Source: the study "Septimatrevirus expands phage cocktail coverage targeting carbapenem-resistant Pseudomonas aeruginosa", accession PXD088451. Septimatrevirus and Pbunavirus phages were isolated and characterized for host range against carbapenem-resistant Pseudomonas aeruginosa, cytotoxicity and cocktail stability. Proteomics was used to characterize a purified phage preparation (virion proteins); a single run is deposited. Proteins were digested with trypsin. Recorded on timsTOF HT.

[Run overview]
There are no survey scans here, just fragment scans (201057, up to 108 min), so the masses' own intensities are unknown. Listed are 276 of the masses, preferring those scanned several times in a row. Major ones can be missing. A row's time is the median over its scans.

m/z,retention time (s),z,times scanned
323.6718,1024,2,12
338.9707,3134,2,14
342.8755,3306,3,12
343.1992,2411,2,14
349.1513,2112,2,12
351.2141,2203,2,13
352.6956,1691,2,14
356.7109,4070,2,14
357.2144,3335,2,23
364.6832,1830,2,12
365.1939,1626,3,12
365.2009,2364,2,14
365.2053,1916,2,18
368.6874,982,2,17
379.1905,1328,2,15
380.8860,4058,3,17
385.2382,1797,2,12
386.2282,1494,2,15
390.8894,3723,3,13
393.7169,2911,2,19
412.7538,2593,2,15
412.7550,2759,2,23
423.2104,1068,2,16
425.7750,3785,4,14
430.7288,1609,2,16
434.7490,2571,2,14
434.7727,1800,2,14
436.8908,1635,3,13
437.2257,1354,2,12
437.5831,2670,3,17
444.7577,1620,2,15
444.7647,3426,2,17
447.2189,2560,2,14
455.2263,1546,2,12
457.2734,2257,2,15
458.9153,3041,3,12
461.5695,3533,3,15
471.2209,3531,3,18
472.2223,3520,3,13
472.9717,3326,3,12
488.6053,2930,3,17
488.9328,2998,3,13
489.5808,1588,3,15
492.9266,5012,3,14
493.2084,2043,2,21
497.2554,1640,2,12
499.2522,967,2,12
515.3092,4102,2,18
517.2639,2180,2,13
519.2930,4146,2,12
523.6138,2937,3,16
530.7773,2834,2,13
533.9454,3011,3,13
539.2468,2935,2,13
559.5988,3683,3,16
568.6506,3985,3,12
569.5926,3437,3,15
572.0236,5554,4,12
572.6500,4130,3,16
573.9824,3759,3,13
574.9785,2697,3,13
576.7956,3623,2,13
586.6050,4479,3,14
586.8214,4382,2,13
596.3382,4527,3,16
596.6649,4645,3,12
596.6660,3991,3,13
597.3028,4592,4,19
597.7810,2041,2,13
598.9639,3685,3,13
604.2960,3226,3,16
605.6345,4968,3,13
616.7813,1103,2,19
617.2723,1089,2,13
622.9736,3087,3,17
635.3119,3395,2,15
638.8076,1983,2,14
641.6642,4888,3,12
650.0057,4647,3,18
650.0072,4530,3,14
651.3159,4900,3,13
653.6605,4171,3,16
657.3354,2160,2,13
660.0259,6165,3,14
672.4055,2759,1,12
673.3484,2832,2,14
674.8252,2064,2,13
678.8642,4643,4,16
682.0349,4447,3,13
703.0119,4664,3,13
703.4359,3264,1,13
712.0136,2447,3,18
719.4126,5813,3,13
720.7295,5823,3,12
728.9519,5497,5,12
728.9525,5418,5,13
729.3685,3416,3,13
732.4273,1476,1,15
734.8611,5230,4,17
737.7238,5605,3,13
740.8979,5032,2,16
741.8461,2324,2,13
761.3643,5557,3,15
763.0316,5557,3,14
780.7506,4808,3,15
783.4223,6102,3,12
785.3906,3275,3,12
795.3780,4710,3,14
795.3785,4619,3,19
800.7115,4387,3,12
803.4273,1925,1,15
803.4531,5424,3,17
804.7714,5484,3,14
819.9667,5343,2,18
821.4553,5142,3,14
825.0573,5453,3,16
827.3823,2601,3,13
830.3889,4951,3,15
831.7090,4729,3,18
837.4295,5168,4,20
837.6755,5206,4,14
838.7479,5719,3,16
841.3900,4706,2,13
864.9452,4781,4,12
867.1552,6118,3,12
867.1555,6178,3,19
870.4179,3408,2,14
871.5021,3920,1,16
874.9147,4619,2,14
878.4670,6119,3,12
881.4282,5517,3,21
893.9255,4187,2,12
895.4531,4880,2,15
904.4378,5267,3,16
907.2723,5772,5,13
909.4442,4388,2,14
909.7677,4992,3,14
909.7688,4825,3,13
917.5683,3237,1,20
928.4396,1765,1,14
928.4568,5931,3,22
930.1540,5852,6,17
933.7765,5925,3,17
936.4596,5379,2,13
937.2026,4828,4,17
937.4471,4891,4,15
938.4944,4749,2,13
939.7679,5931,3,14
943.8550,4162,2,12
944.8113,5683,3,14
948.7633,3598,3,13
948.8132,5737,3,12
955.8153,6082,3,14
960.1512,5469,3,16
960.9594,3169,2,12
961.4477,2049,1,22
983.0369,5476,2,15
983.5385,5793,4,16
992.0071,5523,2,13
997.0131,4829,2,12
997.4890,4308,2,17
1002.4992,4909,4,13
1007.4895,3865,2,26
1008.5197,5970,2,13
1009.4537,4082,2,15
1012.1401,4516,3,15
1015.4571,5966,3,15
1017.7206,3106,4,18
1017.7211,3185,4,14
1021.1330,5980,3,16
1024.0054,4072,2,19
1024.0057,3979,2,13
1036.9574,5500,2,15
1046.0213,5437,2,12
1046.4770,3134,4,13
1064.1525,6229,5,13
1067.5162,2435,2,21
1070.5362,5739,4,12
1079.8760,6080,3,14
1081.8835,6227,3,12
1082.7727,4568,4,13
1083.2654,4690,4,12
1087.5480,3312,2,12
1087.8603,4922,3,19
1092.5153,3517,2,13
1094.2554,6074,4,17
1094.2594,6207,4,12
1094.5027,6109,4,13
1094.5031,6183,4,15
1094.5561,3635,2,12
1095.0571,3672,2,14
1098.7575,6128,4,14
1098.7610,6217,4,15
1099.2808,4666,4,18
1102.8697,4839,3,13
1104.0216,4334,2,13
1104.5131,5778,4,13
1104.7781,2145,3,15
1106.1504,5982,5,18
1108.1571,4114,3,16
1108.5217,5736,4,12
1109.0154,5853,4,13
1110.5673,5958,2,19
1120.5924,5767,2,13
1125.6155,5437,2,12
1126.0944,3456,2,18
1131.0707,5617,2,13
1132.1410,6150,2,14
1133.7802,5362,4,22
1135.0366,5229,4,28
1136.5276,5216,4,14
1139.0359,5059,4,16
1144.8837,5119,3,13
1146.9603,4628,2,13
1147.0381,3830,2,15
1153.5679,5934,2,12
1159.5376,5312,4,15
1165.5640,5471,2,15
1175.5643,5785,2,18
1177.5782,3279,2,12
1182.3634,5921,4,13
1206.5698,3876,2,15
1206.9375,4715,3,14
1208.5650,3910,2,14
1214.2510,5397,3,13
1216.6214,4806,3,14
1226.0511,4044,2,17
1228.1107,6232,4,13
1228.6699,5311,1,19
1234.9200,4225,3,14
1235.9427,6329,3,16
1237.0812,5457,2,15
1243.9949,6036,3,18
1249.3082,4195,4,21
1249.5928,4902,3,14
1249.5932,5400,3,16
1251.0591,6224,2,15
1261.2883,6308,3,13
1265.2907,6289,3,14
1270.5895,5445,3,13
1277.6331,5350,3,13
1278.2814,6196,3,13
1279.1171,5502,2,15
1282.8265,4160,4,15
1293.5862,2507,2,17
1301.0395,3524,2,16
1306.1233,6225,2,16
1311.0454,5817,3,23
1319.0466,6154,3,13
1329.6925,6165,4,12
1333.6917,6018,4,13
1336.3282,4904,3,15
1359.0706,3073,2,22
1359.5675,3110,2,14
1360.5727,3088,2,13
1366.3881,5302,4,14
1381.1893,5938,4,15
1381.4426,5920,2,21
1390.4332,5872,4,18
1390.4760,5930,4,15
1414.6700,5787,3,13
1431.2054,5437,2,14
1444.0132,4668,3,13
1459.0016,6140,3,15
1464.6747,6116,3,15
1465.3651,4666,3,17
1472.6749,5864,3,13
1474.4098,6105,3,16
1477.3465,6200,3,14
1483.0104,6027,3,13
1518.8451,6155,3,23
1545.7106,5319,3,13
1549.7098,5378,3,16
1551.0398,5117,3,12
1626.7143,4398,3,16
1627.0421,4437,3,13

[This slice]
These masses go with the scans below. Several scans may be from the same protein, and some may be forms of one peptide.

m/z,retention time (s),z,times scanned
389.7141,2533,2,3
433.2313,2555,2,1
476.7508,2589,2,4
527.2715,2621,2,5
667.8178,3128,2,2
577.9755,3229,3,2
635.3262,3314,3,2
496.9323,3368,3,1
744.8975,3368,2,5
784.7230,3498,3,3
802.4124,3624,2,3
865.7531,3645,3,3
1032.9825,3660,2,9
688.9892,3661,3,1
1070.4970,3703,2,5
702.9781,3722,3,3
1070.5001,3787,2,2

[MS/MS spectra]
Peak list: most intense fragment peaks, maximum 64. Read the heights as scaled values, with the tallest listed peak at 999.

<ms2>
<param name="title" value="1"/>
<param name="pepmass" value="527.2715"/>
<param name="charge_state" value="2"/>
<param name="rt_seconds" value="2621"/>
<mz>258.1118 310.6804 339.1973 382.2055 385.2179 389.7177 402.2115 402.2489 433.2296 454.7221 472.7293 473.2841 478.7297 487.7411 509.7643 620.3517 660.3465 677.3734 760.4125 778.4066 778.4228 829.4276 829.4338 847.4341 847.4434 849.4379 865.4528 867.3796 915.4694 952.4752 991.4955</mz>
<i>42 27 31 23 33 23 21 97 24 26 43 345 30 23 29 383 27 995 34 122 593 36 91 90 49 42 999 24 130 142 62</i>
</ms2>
Candidates, best first:
- TSSTGFANLR [0.99]
Labelled peaks: 258.11 = b3-H2O, 310.68 = y5++, 385.22 = y3-NH3, 389.72 = y7++, 402.25 = y3, 433.23 = y8++, 473.28 = y4, 620.35 = y5, 660.35 = y6-NH3, 677.37 = y6, 760.41 = y7-H2O, 778.42 = y7, 847.44 = y8-H2O, 865.45 = y8, 952.48 = y9

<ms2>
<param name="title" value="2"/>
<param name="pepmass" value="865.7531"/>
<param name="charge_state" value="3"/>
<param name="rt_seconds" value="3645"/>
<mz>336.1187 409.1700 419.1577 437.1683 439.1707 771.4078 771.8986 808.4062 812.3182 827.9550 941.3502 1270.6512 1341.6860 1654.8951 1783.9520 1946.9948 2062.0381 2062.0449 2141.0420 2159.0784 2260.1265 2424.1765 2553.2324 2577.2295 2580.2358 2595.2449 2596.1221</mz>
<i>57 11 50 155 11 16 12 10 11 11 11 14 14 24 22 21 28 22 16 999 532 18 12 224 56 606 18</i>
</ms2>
Candidates, best first:
- DGYTPDYEISLASNNPQAK[+57.0215]AVER [0.30]
Labelled peaks: 336.12 = b3, 409.17 = a4, 419.16 = b4-H2O, 437.17 = b4, 771.41 = y14++, 808.41 = y21+++, 812.32 = b7, 827.96 = y15++, 941.35 = b8, 1270.65 = y11, 1341.69 = y12, 1654.90 = y15, 1783.95 = y16, 1946.99 = y17, 2062.04 = y18, 2141.04 = y19-H2O, 2159.08 = y19, 2260.13 = y20, 2595.24 = p

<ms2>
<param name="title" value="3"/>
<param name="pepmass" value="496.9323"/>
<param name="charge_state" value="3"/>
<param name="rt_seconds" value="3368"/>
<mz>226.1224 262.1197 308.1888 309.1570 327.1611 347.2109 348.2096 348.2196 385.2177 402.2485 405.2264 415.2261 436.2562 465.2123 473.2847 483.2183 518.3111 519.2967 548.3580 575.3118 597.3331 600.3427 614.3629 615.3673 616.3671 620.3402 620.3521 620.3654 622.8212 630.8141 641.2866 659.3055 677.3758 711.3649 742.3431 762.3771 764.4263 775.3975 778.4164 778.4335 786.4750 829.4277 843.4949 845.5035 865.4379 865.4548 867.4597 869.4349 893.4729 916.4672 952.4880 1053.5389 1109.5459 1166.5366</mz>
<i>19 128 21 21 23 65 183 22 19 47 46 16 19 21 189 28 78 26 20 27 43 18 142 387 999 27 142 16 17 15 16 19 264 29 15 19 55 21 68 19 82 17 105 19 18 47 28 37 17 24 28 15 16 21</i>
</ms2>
Against scan 1, the neutral mass is about 435.25 Da heavier. Shared peaks include that scan's y3, y4, y5, y6, y7, y8 and y9.
Candidates, best first:
- PIPQTSSTGFANLR [0.99]
Labelled peaks: 385.22 = y3-NH3, 402.25 = y3, 436.26 = b4, 473.28 = y4, 519.30 = b5-H2O, 620.35 = y5, 630.81 = y12-H2O++, 677.38 = y6, 711.36 = b7, 778.42 = y7, 865.45 = y8, 869.43 = b9, 952.49 = y9, 1053.54 = y10

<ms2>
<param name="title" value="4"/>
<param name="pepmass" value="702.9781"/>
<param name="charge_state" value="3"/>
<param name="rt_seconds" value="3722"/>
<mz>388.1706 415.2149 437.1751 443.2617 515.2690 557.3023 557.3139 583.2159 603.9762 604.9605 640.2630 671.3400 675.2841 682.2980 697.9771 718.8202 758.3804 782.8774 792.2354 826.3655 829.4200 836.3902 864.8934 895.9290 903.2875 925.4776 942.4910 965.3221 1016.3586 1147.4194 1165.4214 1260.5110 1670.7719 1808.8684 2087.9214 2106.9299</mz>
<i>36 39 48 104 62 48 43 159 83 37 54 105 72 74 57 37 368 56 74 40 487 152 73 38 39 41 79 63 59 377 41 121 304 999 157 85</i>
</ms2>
Candidates, best first:
- DGYTPDYEISLASNNPQAK, carrying an aluminium ion in place of three protons (+23.958 Da) at an undetermined site [0.90]
Labelled peaks: 415.21 = y8++, 437.18 = b4, 443.26 = y4, 515.27 = y10++, 557.30 = y5, 671.34 = y6, 758.38 = y7, 829.42 = y8, 925.48 = y9-NH3, 942.49 = y9, 965.32 = b8, 1147.42 = b10-H2O, 1165.42 = b10, 1260.51 = b11-H2O, 1670.77 = y15, 2106.93 = p

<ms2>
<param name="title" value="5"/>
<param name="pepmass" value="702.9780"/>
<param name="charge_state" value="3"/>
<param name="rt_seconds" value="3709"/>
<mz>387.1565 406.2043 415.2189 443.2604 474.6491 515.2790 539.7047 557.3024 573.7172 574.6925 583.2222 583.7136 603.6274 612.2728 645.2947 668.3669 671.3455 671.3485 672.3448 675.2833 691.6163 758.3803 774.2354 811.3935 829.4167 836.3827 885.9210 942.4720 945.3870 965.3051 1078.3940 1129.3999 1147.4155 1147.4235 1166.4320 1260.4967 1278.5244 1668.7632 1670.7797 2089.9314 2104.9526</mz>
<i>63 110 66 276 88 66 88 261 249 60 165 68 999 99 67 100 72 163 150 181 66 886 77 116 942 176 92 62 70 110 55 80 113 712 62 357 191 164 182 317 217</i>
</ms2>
Candidates, best first:
- DGYTPDYEISLASNNPQAK with an aluminium ion in place of three protons (+23.958 Da); the site is not settled [0.40]
Labelled peaks: 406.20 = y8-H2O++, 415.22 = y8++, 443.26 = y4, 515.28 = y10++, 557.30 = y5, 671.35 = y6, 758.38 = y7, 811.39 = y8-H2O, 829.42 = y8, 965.31 = b8, 1078.39 = b9, 1147.42 = b10-H2O, 1260.50 = b11-H2O, 1278.52 = b11, 1670.78 = y15

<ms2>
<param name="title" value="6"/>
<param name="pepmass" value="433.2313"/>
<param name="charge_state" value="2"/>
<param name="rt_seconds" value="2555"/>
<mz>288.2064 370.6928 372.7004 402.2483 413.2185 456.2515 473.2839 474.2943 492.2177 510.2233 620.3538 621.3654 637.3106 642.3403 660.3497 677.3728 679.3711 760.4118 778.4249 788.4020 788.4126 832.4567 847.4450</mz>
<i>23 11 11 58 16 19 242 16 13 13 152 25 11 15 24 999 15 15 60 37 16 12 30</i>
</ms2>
Against scan 1, the neutral mass is about 188.08 Da lighter. The peaks in common include that scan's y3, y4, y5, y6 and y7.
Candidates, best first:
- STGFANLR [0.99]
Labelled peaks: 288.21 = y2, 402.25 = y3, 473.28 = y4, 620.35 = y5, 660.35 = y6-NH3, 677.37 = y6, 760.41 = y7-H2O, 778.42 = y7

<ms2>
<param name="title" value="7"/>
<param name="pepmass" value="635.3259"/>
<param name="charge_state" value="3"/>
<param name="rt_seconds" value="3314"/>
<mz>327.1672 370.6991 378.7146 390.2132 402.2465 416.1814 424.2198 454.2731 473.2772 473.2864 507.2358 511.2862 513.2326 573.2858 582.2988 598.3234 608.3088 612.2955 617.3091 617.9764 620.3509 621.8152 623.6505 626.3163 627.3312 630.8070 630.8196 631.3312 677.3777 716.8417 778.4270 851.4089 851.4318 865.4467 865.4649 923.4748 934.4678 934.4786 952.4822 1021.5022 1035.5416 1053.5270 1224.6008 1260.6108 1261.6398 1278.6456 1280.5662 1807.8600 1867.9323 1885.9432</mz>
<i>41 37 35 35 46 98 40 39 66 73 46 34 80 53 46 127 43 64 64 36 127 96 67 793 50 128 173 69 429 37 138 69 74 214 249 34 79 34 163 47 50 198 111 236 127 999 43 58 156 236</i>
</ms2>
Compared with scan 3, this peptide measures about 415.18 Da heavier. The peaks in common include that scan's y3, y4, y5, y6, y7, y8 and y10. Shifted by that mass: scan 3's b4 to 851.43 (b8 here).
Candidates, best first:
- GDKDPIPQTSSTGFANLR [0.99]
Labelled peaks: 327.17 = internal PQT, 402.25 = y3, 416.18 = b4, 424.22 = y8-H2O++, 473.29 = y4, 513.23 = b5, 582.30 = y11-H2O++, 598.32 = a6, 608.31 = b6-H2O, 620.35 = y5, 626.32 = b6, 630.82 = y12-H2O++, 677.38 = y6, 778.43 = y7, 851.43 = b8, 865.45 = y8, 934.47 = b9-H2O, 934.48 = y9-H2O, 952.48 = b9, 1021.50 = b10-H2O, 1035.54 = y10-H2O, 1053.53 = y10, 1261.64 = y12-NH3, 1278.65 = y12

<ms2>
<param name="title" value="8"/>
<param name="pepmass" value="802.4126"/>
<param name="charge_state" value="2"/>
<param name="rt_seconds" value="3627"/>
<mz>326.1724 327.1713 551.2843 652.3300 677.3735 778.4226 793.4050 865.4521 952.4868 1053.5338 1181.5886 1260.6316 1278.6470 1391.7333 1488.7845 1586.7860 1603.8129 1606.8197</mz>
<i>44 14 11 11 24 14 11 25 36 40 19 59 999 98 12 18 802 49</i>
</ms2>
Compared with scan 3, this peptide measures about 115.04 Da heavier. Recurring here: that scan's y6, y7, y8, y9 and y10. Moved by the same mass: that scan's b4 to 551.28 (b5 here).
Candidates, best first:
- DPIPQTSSTGFANLR [0.99]
Labelled peaks: 326.17 = b3, 551.28 = b5, 652.33 = b6, 677.37 = y6, 778.42 = y7, 793.41 = p-H2O++, 865.45 = y8, 952.49 = y9, 1053.53 = y10, 1181.59 = y11, 1260.63 = y12-H2O, 1278.65 = y12, 1391.73 = y13, 1488.78 = y14, 1603.81 = p

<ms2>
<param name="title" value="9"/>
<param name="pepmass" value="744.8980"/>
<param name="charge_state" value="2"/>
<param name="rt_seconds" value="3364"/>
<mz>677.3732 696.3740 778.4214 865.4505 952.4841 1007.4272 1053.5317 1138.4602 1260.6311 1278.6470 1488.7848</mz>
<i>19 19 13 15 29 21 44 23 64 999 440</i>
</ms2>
The same neutral mass as scan 3, at another charge and at about the same time. Recurring here: that scan's y6, y7, y8, y9 and y10.
Candidates, best first:
- PIPQTSSTGFANLR [0.99]
Labelled peaks: 677.37 = y6, 696.37 = y13++, 778.42 = y7, 865.45 = y8, 952.48 = y9, 1053.53 = y10, 1260.63 = y12-H2O, 1278.65 = y12, 1488.78 = p

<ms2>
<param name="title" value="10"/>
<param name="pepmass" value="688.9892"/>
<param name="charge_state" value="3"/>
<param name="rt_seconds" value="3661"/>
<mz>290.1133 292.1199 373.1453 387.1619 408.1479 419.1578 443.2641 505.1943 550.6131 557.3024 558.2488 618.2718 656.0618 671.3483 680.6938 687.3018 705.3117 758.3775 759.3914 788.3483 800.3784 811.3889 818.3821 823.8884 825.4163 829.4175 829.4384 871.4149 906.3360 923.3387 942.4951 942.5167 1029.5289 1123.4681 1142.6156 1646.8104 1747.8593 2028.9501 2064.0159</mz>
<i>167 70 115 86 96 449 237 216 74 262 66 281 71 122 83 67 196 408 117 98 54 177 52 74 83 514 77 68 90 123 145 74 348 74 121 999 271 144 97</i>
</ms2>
Candidates, best first:
- DGYT[-18.0106]PDYEISLASNNPQAK [0.30]
- D[-18.0106]GYTPDYEISLASNNPQAK [0.30]
- DGYTPD[-18.0106]YEISLASNNPQAK [0.20]
- DGYTPDYE[-18.0106]ISLASNNPQAK [0.10]
These differ only in where the modification sits.
Labelled peaks (best match): 387.16 = internal ASNN, 419.16 = b4, 443.26 = y4, 505.19 = internal PDYE, 557.30 = y5, 671.35 = y6, 705.31 = internal PDYEIS, 758.38 = y7, 829.42 = y8, 923.34 = b8, 942.50 = y9, 1029.53 = y10, 1123.47 = b10, 1142.62 = y11, 1646.81 = y15

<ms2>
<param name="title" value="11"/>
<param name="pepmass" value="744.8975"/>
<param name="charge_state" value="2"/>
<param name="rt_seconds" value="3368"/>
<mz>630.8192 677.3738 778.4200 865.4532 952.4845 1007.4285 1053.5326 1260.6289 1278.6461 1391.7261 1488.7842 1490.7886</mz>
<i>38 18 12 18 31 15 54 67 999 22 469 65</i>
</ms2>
Same precursor as scan 9 and at about the same time. The peaks in common include that scan's y6, y7, y8, y9, y10 and y12.
Candidates, best first:
- PIPQTSSTGFANLR [0.99]
Labelled peaks: 630.82 = y12-H2O++, 677.37 = y6, 778.42 = y7, 865.45 = y8, 952.48 = y9, 1053.53 = y10, 1260.63 = y12-H2O, 1278.65 = y12, 1391.73 = y13, 1488.78 = p

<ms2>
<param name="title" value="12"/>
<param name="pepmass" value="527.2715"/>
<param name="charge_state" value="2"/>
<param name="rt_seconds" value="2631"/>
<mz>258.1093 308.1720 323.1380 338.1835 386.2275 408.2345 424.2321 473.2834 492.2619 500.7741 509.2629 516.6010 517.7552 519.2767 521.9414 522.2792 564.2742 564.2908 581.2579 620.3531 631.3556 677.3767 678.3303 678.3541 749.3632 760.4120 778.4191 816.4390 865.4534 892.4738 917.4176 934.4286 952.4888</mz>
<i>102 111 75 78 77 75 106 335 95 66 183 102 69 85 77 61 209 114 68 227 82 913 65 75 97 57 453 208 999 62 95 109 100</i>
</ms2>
The same precursor as scan 1 and at about the same time. Recurring here: scan 1's y4, y5, y6, y7, y8 and y9.
Candidates, best first:
- TSSTGFANLR [0.99]
Labelled peaks: 258.11 = b3-H2O, 473.28 = y4, 581.26 = b6, 620.35 = y5, 677.38 = y6, 760.41 = y7-H2O, 778.42 = y7, 865.45 = y8, 952.49 = y9

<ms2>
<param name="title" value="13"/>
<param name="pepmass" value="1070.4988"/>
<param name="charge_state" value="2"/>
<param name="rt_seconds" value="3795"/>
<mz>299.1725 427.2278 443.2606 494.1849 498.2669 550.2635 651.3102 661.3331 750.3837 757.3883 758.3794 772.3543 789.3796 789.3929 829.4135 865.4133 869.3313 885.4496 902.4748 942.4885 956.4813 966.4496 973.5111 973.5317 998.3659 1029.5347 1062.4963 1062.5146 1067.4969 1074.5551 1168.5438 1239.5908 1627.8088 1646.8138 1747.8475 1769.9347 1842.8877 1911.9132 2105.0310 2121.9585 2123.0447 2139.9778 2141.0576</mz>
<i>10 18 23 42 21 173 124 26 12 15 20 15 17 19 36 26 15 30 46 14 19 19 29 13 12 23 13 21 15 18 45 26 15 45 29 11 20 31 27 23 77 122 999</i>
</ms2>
Candidates, best first:
- [+57.0215]-DGYTPDYEISLASNNPQAK [0.35]
Labelled peaks: 443.26 = y4, 494.18 = b4, 758.38 = y7, 829.41 = y8, 865.41 = y16-H2O++, 869.33 = b7, 942.49 = y9, 998.37 = b8, 1029.53 = y10, 1646.81 = y15, 1747.85 = y16, 2139.98 = p

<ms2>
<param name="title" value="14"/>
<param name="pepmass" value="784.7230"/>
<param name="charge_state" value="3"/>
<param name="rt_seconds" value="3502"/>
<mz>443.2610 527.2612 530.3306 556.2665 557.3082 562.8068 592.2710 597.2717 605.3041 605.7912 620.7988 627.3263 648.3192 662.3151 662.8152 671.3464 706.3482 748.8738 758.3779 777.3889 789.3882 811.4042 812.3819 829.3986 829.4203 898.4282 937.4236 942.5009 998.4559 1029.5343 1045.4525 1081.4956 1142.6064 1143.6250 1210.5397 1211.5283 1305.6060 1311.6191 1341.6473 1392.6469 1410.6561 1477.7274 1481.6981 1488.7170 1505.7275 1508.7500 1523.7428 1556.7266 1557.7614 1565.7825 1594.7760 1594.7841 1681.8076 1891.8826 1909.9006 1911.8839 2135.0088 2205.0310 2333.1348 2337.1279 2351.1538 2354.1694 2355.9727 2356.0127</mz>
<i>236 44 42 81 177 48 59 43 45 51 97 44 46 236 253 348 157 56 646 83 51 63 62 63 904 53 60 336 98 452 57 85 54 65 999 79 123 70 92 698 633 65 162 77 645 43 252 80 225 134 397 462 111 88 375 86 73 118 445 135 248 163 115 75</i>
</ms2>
Against scan 4, the neutral mass is about 245.23 Da heavier. The peaks in common include scan 4's y4, y5, y6, y7, y8 and y9. Moved by the same mass: scan 4's b8 to 1210.54 (b10 here), b10 to 1410.66 (b12 here).
Candidates, best first:
- LRDGYTPDYEISLASNNPQAK [0.99]
Labelled peaks: 443.26 = y4, 557.31 = y5, 562.81 = y11-H2O++, 605.30 = b5, 627.33 = y12-H2O++, 662.32 = b11++, 662.82 = b11++ iso1, 671.35 = y6, 706.35 = b6, 758.38 = y7, 811.40 = y8-H2O, 829.42 = y8, 898.43 = b16++, 942.50 = y9, 1029.53 = y10, 1081.50 = b9, 1210.54 = b10, 1305.61 = b11-H2O, 1392.65 = b12-H2O, 1410.66 = b12, 1505.73 = b13-H2O, 1523.74 = b13, 1594.78 = b14, 1681.81 = b15, 1891.88 = b17-H2O, 1909.90 = b17, 2135.01 = b19

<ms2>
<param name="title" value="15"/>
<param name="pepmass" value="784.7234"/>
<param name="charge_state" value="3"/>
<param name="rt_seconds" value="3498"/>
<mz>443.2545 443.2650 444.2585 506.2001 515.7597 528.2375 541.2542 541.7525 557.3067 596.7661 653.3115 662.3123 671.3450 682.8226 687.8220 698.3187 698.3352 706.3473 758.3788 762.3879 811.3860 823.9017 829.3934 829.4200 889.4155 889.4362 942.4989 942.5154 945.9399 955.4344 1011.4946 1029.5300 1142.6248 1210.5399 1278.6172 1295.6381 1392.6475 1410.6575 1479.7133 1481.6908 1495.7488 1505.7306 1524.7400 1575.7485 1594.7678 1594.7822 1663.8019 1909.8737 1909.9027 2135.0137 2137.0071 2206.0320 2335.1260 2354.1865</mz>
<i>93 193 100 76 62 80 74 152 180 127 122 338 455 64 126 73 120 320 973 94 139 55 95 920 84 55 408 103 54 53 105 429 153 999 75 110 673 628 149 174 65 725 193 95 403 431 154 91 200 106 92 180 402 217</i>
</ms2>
The same precursor as scan 14 and at about the same time. The peaks in common include that scan's b19, y4, y5, y6, y7, y8, y9 and y10.
Candidates, best first:
- LRDGYTPDYEISLASNNPQAK [0.99]
Labelled peaks: 443.27 = y4, 541.25 = b9++, 557.31 = y5, 596.77 = b10-H2O++, 653.31 = b11-H2O++, 662.31 = b11++, 671.35 = y6, 706.35 = b6, 758.38 = y7, 823.90 = y15++, 829.42 = y8, 889.42 = b16-H2O++, 942.50 = y9, 955.43 = b17++, 1029.53 = y10, 1142.62 = y11, 1210.54 = b10, 1392.65 = b12-H2O, 1410.66 = b12, 1505.73 = b13-H2O, 1594.77 = b14, 1663.80 = b15-H2O, 1909.90 = b17, 2135.01 = b19, 2206.03 = b20

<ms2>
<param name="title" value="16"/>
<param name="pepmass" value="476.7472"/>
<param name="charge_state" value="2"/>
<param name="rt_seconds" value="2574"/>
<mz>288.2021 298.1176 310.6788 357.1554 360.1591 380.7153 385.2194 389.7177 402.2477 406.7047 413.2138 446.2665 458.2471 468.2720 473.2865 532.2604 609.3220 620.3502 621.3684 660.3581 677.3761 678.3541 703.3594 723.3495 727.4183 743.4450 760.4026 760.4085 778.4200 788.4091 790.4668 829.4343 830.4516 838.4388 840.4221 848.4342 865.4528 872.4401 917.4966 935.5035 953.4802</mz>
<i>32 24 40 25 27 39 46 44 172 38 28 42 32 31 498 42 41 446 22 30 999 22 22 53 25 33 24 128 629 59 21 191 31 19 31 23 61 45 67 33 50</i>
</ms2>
Relative to scan 6, the neutral mass is about 87.03 Da heavier. Recurring here: that scan's y2, y3, y4, y5, y6 and y7.
Candidates, best first:
- SSTGFANLR [0.99]
Labelled peaks: 288.20 = y2, 310.68 = y5++, 380.72 = y7-H2O++, 385.22 = y3-NH3, 389.72 = y7++, 402.25 = y3, 473.29 = y4, 620.35 = y5, 660.36 = y6-NH3, 677.38 = y6, 760.41 = y7-H2O, 778.42 = y7, 848.43 = y8-NH3, 865.45 = y8

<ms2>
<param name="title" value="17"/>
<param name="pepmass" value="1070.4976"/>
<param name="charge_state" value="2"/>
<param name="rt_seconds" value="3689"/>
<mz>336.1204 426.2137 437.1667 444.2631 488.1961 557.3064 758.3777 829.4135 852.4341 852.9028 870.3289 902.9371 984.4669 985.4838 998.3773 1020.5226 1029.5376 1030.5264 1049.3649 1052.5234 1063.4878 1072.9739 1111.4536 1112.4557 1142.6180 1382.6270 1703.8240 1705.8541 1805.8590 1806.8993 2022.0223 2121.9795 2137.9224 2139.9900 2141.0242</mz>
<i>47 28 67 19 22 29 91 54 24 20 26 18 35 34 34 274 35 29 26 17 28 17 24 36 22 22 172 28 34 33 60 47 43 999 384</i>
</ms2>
Candidates, best first:
- DGYTPD[+57.0215]YEISLASNNPQAK [0.20]
- DGYTPDYE[+57.0215]ISLASNNPQAK [0.20]
These differ only in where the modification sits.
Labelled peaks (best match): 336.12 = b3, 437.17 = b4, 557.31 = y5, 758.38 = y7, 829.41 = y8, 902.94 = y16++, 984.47 = y17++, 998.38 = b8, 1029.54 = y10, 1111.45 = b9, 1142.62 = y11, 1382.63 = b12, 1703.82 = y15, 2139.99 = p

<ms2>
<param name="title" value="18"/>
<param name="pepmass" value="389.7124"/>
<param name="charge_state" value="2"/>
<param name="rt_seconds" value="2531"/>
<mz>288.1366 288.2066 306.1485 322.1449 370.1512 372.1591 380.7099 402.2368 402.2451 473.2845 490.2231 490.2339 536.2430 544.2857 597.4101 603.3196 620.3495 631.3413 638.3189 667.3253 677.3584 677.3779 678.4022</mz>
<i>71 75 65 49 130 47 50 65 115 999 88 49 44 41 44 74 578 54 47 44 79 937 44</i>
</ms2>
Relative to scan 6, the neutral mass is about 87.04 Da lighter. The peaks in common include scan 6's y2, y3, y4, y5 and y6.
Candidates, best first:
- TGFANLR [0.98]
Labelled peaks: 288.14 = b3-H2O, 288.21 = y2, 306.15 = b3, 380.71 = p-H2O++, 402.25 = y3, 473.28 = y4, 603.32 = y5-NH3, 620.35 = y5, 677.38 = y6

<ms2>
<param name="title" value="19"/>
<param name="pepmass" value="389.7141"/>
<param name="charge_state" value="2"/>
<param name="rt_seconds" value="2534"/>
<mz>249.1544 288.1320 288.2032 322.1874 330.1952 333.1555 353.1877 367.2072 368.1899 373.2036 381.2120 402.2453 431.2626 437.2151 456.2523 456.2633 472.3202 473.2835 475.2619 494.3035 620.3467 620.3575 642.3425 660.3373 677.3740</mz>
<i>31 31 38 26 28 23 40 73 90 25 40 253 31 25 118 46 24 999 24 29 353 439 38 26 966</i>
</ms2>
The same precursor as scan 18 and at about the same time. Recurring here: scan 18's y2, y3, y4, y5 and y6.
Candidates, best first:
- TGFANLR [0.99]
Labelled peaks: 288.13 = b3-H2O, 288.20 = y2, 333.16 = internal FAN, 402.25 = y3, 456.25 = y4-NH3, 473.28 = y4, 620.35 = y5, 677.37 = y6

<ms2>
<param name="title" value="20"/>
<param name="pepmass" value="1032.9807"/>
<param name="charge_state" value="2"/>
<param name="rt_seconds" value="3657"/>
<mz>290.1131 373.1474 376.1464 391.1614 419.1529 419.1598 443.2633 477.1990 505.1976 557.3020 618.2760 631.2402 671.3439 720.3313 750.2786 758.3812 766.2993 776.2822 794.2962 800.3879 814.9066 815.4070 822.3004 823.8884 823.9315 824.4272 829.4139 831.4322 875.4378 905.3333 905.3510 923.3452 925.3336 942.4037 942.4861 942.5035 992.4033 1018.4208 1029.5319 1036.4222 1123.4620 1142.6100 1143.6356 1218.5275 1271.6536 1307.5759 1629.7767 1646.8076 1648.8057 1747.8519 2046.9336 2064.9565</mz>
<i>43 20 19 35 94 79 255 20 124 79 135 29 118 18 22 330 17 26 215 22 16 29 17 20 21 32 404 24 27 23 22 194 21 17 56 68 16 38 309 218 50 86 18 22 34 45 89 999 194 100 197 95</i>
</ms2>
Relative to scan 4, the neutral mass is about 41.97 Da lighter. Shared peaks include scan 4's y4, y5, y6, y7, y8 and y9. Moved by the same mass: scan 4's b8 to 923.35, b10 to 1123.46.
Candidates, best first:
- D[-18.0106]GYTPDYEISLASNNPQAK [0.80]
- DGYT[-18.0106]PDYEISLASNNPQAK [0.05]
These differ only in where the modification sits.
Labelled peaks (best match): 290.11 = a3, 376.15 = internal PDY, 391.16 = a4, 419.15 = b4, 443.26 = y4, 477.20 = internal YTPD, 557.30 = y5, 618.28 = internal PDYEI, 631.24 = b6, 671.34 = y6, 758.38 = y7, 766.30 = a7, 776.28 = b7-H2O, 794.30 = b7, 814.91 = y15-H2O++, 815.41 = y15-NH3++, 823.89 = y15++, 829.41 = y8, 905.33 = b8-H2O, 923.35 = b8, 942.50 = y9, 1018.42 = b9-H2O, 1029.53 = y10, 1036.42 = b9, 1123.46 = b10, 1142.61 = y11, 1218.53 = b11-H2O, 1271.65 = y12, 1307.58 = b12, 1629.78 = y15-NH3, 1646.81 = y15, 1747.85 = y16, 2064.96 = p

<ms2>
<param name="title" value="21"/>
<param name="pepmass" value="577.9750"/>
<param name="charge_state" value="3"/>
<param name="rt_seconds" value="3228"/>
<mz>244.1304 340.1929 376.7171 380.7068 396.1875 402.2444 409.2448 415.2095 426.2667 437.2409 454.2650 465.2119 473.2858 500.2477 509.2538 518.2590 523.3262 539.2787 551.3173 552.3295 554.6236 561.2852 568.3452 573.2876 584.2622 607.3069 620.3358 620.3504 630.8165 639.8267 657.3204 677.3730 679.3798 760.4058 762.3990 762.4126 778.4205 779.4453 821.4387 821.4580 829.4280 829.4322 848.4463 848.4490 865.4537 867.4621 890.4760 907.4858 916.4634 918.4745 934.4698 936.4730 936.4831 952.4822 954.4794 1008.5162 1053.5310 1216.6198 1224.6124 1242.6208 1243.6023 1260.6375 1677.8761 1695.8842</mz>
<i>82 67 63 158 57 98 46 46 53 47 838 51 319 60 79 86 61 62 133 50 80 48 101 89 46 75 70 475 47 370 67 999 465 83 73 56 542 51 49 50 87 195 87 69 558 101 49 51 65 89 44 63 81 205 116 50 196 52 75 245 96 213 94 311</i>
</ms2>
Against scan 8, the neutral mass is about 128.09 Da heavier. The peaks in common include scan 8's y6, y7, y8, y9 and y10. Moved by the same mass: that scan's b3 to 454.27 (b4 here), b5 to 679.38 (b6 here).
Candidates, best first:
- KDPIPQTSSTGFANLR [0.99]
Labelled peaks: 244.13 = b2, 340.19 = b6++, 380.71 = y7-H2O++, 402.24 = y3, 437.24 = b4-NH3, 454.27 = b4, 473.29 = y4, 518.26 = y10-H2O++, 523.33 = a5, 551.32 = b5, 620.35 = y5, 630.82 = y12-H2O++, 639.83 = y12++, 657.32 = b13-NH3++, 677.37 = y6, 679.38 = b6, 760.41 = y7-H2O, 762.41 = b7-H2O, 778.42 = y7, 865.45 = y8, 867.46 = b8, 934.47 = y9-H2O, 936.48 = b9-H2O, 952.48 = y9, 954.48 = b9, 1053.53 = y10, 1260.64 = y12-H2O

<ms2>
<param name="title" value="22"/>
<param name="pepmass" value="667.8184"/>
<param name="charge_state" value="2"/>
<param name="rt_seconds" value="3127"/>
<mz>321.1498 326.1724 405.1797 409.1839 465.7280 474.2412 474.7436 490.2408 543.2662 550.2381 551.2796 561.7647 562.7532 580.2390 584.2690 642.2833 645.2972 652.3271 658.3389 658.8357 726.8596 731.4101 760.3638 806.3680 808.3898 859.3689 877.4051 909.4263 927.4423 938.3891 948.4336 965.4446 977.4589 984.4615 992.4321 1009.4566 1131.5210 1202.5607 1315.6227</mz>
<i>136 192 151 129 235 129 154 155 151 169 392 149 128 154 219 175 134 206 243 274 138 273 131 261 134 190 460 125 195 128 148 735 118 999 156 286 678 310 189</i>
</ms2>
Against scan 8, the neutral mass is about 269.19 Da lighter. Shared peaks include that scan's b3, b5 and b6. Moved by the same mass: that scan's y12 to 1009.46 (y10 here).
Candidates, best first:
- DPIPQTSSTGFAN [0.99]
Labelled peaks: 326.17 = b3, 551.28 = b5, 652.33 = b6, 808.39 = b8-H2O, 909.43 = b9-H2O, 927.44 = b9, 984.46 = b10, 992.43 = y10-NH3, 1009.46 = y10, 1131.52 = b11, 1202.56 = b12

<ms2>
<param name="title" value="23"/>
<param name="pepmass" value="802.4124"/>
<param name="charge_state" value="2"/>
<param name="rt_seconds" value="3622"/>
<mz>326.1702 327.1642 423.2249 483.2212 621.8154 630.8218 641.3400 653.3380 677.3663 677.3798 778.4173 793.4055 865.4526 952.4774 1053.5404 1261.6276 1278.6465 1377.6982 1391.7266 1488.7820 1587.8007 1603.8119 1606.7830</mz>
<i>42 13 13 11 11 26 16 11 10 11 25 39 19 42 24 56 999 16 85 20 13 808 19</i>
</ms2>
The same precursor as scan 8 and at about the same time. Recurring here: scan 8's y6, y7, y8, y9, y10, y12, y13 and y14.
Candidates, best first:
- DPIPQTSSTGFANLR [0.99]
Labelled peaks: 326.17 = b3, 327.16 = internal PQT, 423.22 = b4, 630.82 = y12-H2O++, 677.37 = y6, 778.42 = y7, 793.41 = p-H2O++, 865.45 = y8, 952.48 = y9, 1053.54 = y10, 1261.63 = y12-NH3, 1278.65 = y12, 1391.73 = y13, 1488.78 = y14, 1603.81 = p

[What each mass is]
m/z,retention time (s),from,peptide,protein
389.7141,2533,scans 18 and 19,TGFANLR,Tail fiber protein (A0AB39AI84)
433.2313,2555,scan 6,STGFANLR,Tail fiber protein (A0AB39AI84)
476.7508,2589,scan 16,SSTGFANLR,Tail fiber protein (A0AB39AI84)
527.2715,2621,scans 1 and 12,TSSTGFANLR,Tail fiber protein (A0AB39AI84)
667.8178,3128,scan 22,DPIPQTSSTGFAN,Tail fiber protein (A0AB39AI84)
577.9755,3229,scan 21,KDPIPQTSSTGFANLR,Tail fiber protein (A0AB39AI84)
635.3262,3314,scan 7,GDKDPIPQTSSTGFANLR,Tail fiber protein (A0AB39AI84)
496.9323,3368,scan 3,PIPQTSSTGFANLR,Tail fiber protein (A0AB39AI84)
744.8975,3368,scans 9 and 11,PIPQTSSTGFANLR,Tail fiber protein (A0AB39AI84)
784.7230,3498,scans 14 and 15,LRDGYTPDYEISLASNNPQAK,Tail fiber protein (A0AB39AI84)
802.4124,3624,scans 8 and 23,DPIPQTSSTGFANLR,Tail fiber protein (A0AB39AI84)
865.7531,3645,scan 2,DGYTPDYEISLASNNPQAK[+57.0215]AVER (only a guess),"Tail fiber protein (A0AB39AI84), if the peptide is right"
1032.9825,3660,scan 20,D[-18.0106]GYTPDYEISLASNNPQAK (site uncertain),Tail fiber protein (A0AB39AI84)
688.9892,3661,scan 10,DGYT[-18.0106]PDYEISLASNNPQAK (site uncertain),Tail fiber protein (A0AB39AI84)
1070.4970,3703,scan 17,DGYTPD[+57.0215]YEISLASNNPQAK (only a guess),"Tail fiber protein (A0AB39AI84), if the peptide is right"
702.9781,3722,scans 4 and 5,DGYTPDYEISLASNNPQAK with an aluminium ion in place of three protons (+23.958 Da); the site is not settled,Tail fiber protein (A0AB39AI84)
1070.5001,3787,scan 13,[+57.0215]-DGYTPDYEISLASNNPQAK (only a guess),"Tail fiber protein (A0AB39AI84), if the peptide is right"

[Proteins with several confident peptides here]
- Scans 1, 3, 4, 6, 7, 8, 9, 10, 11, 12, 14, 15, 16, 18, 19, 20, 21, 22 and 23: 11 peptides of Tail fiber protein (A0AB39AI84, Pseudomonas phage Baskent_P2_ICU). These scans cover residues 15-51 of its 964 residues. Scans 2, 5, 13 and 17 may belong here too.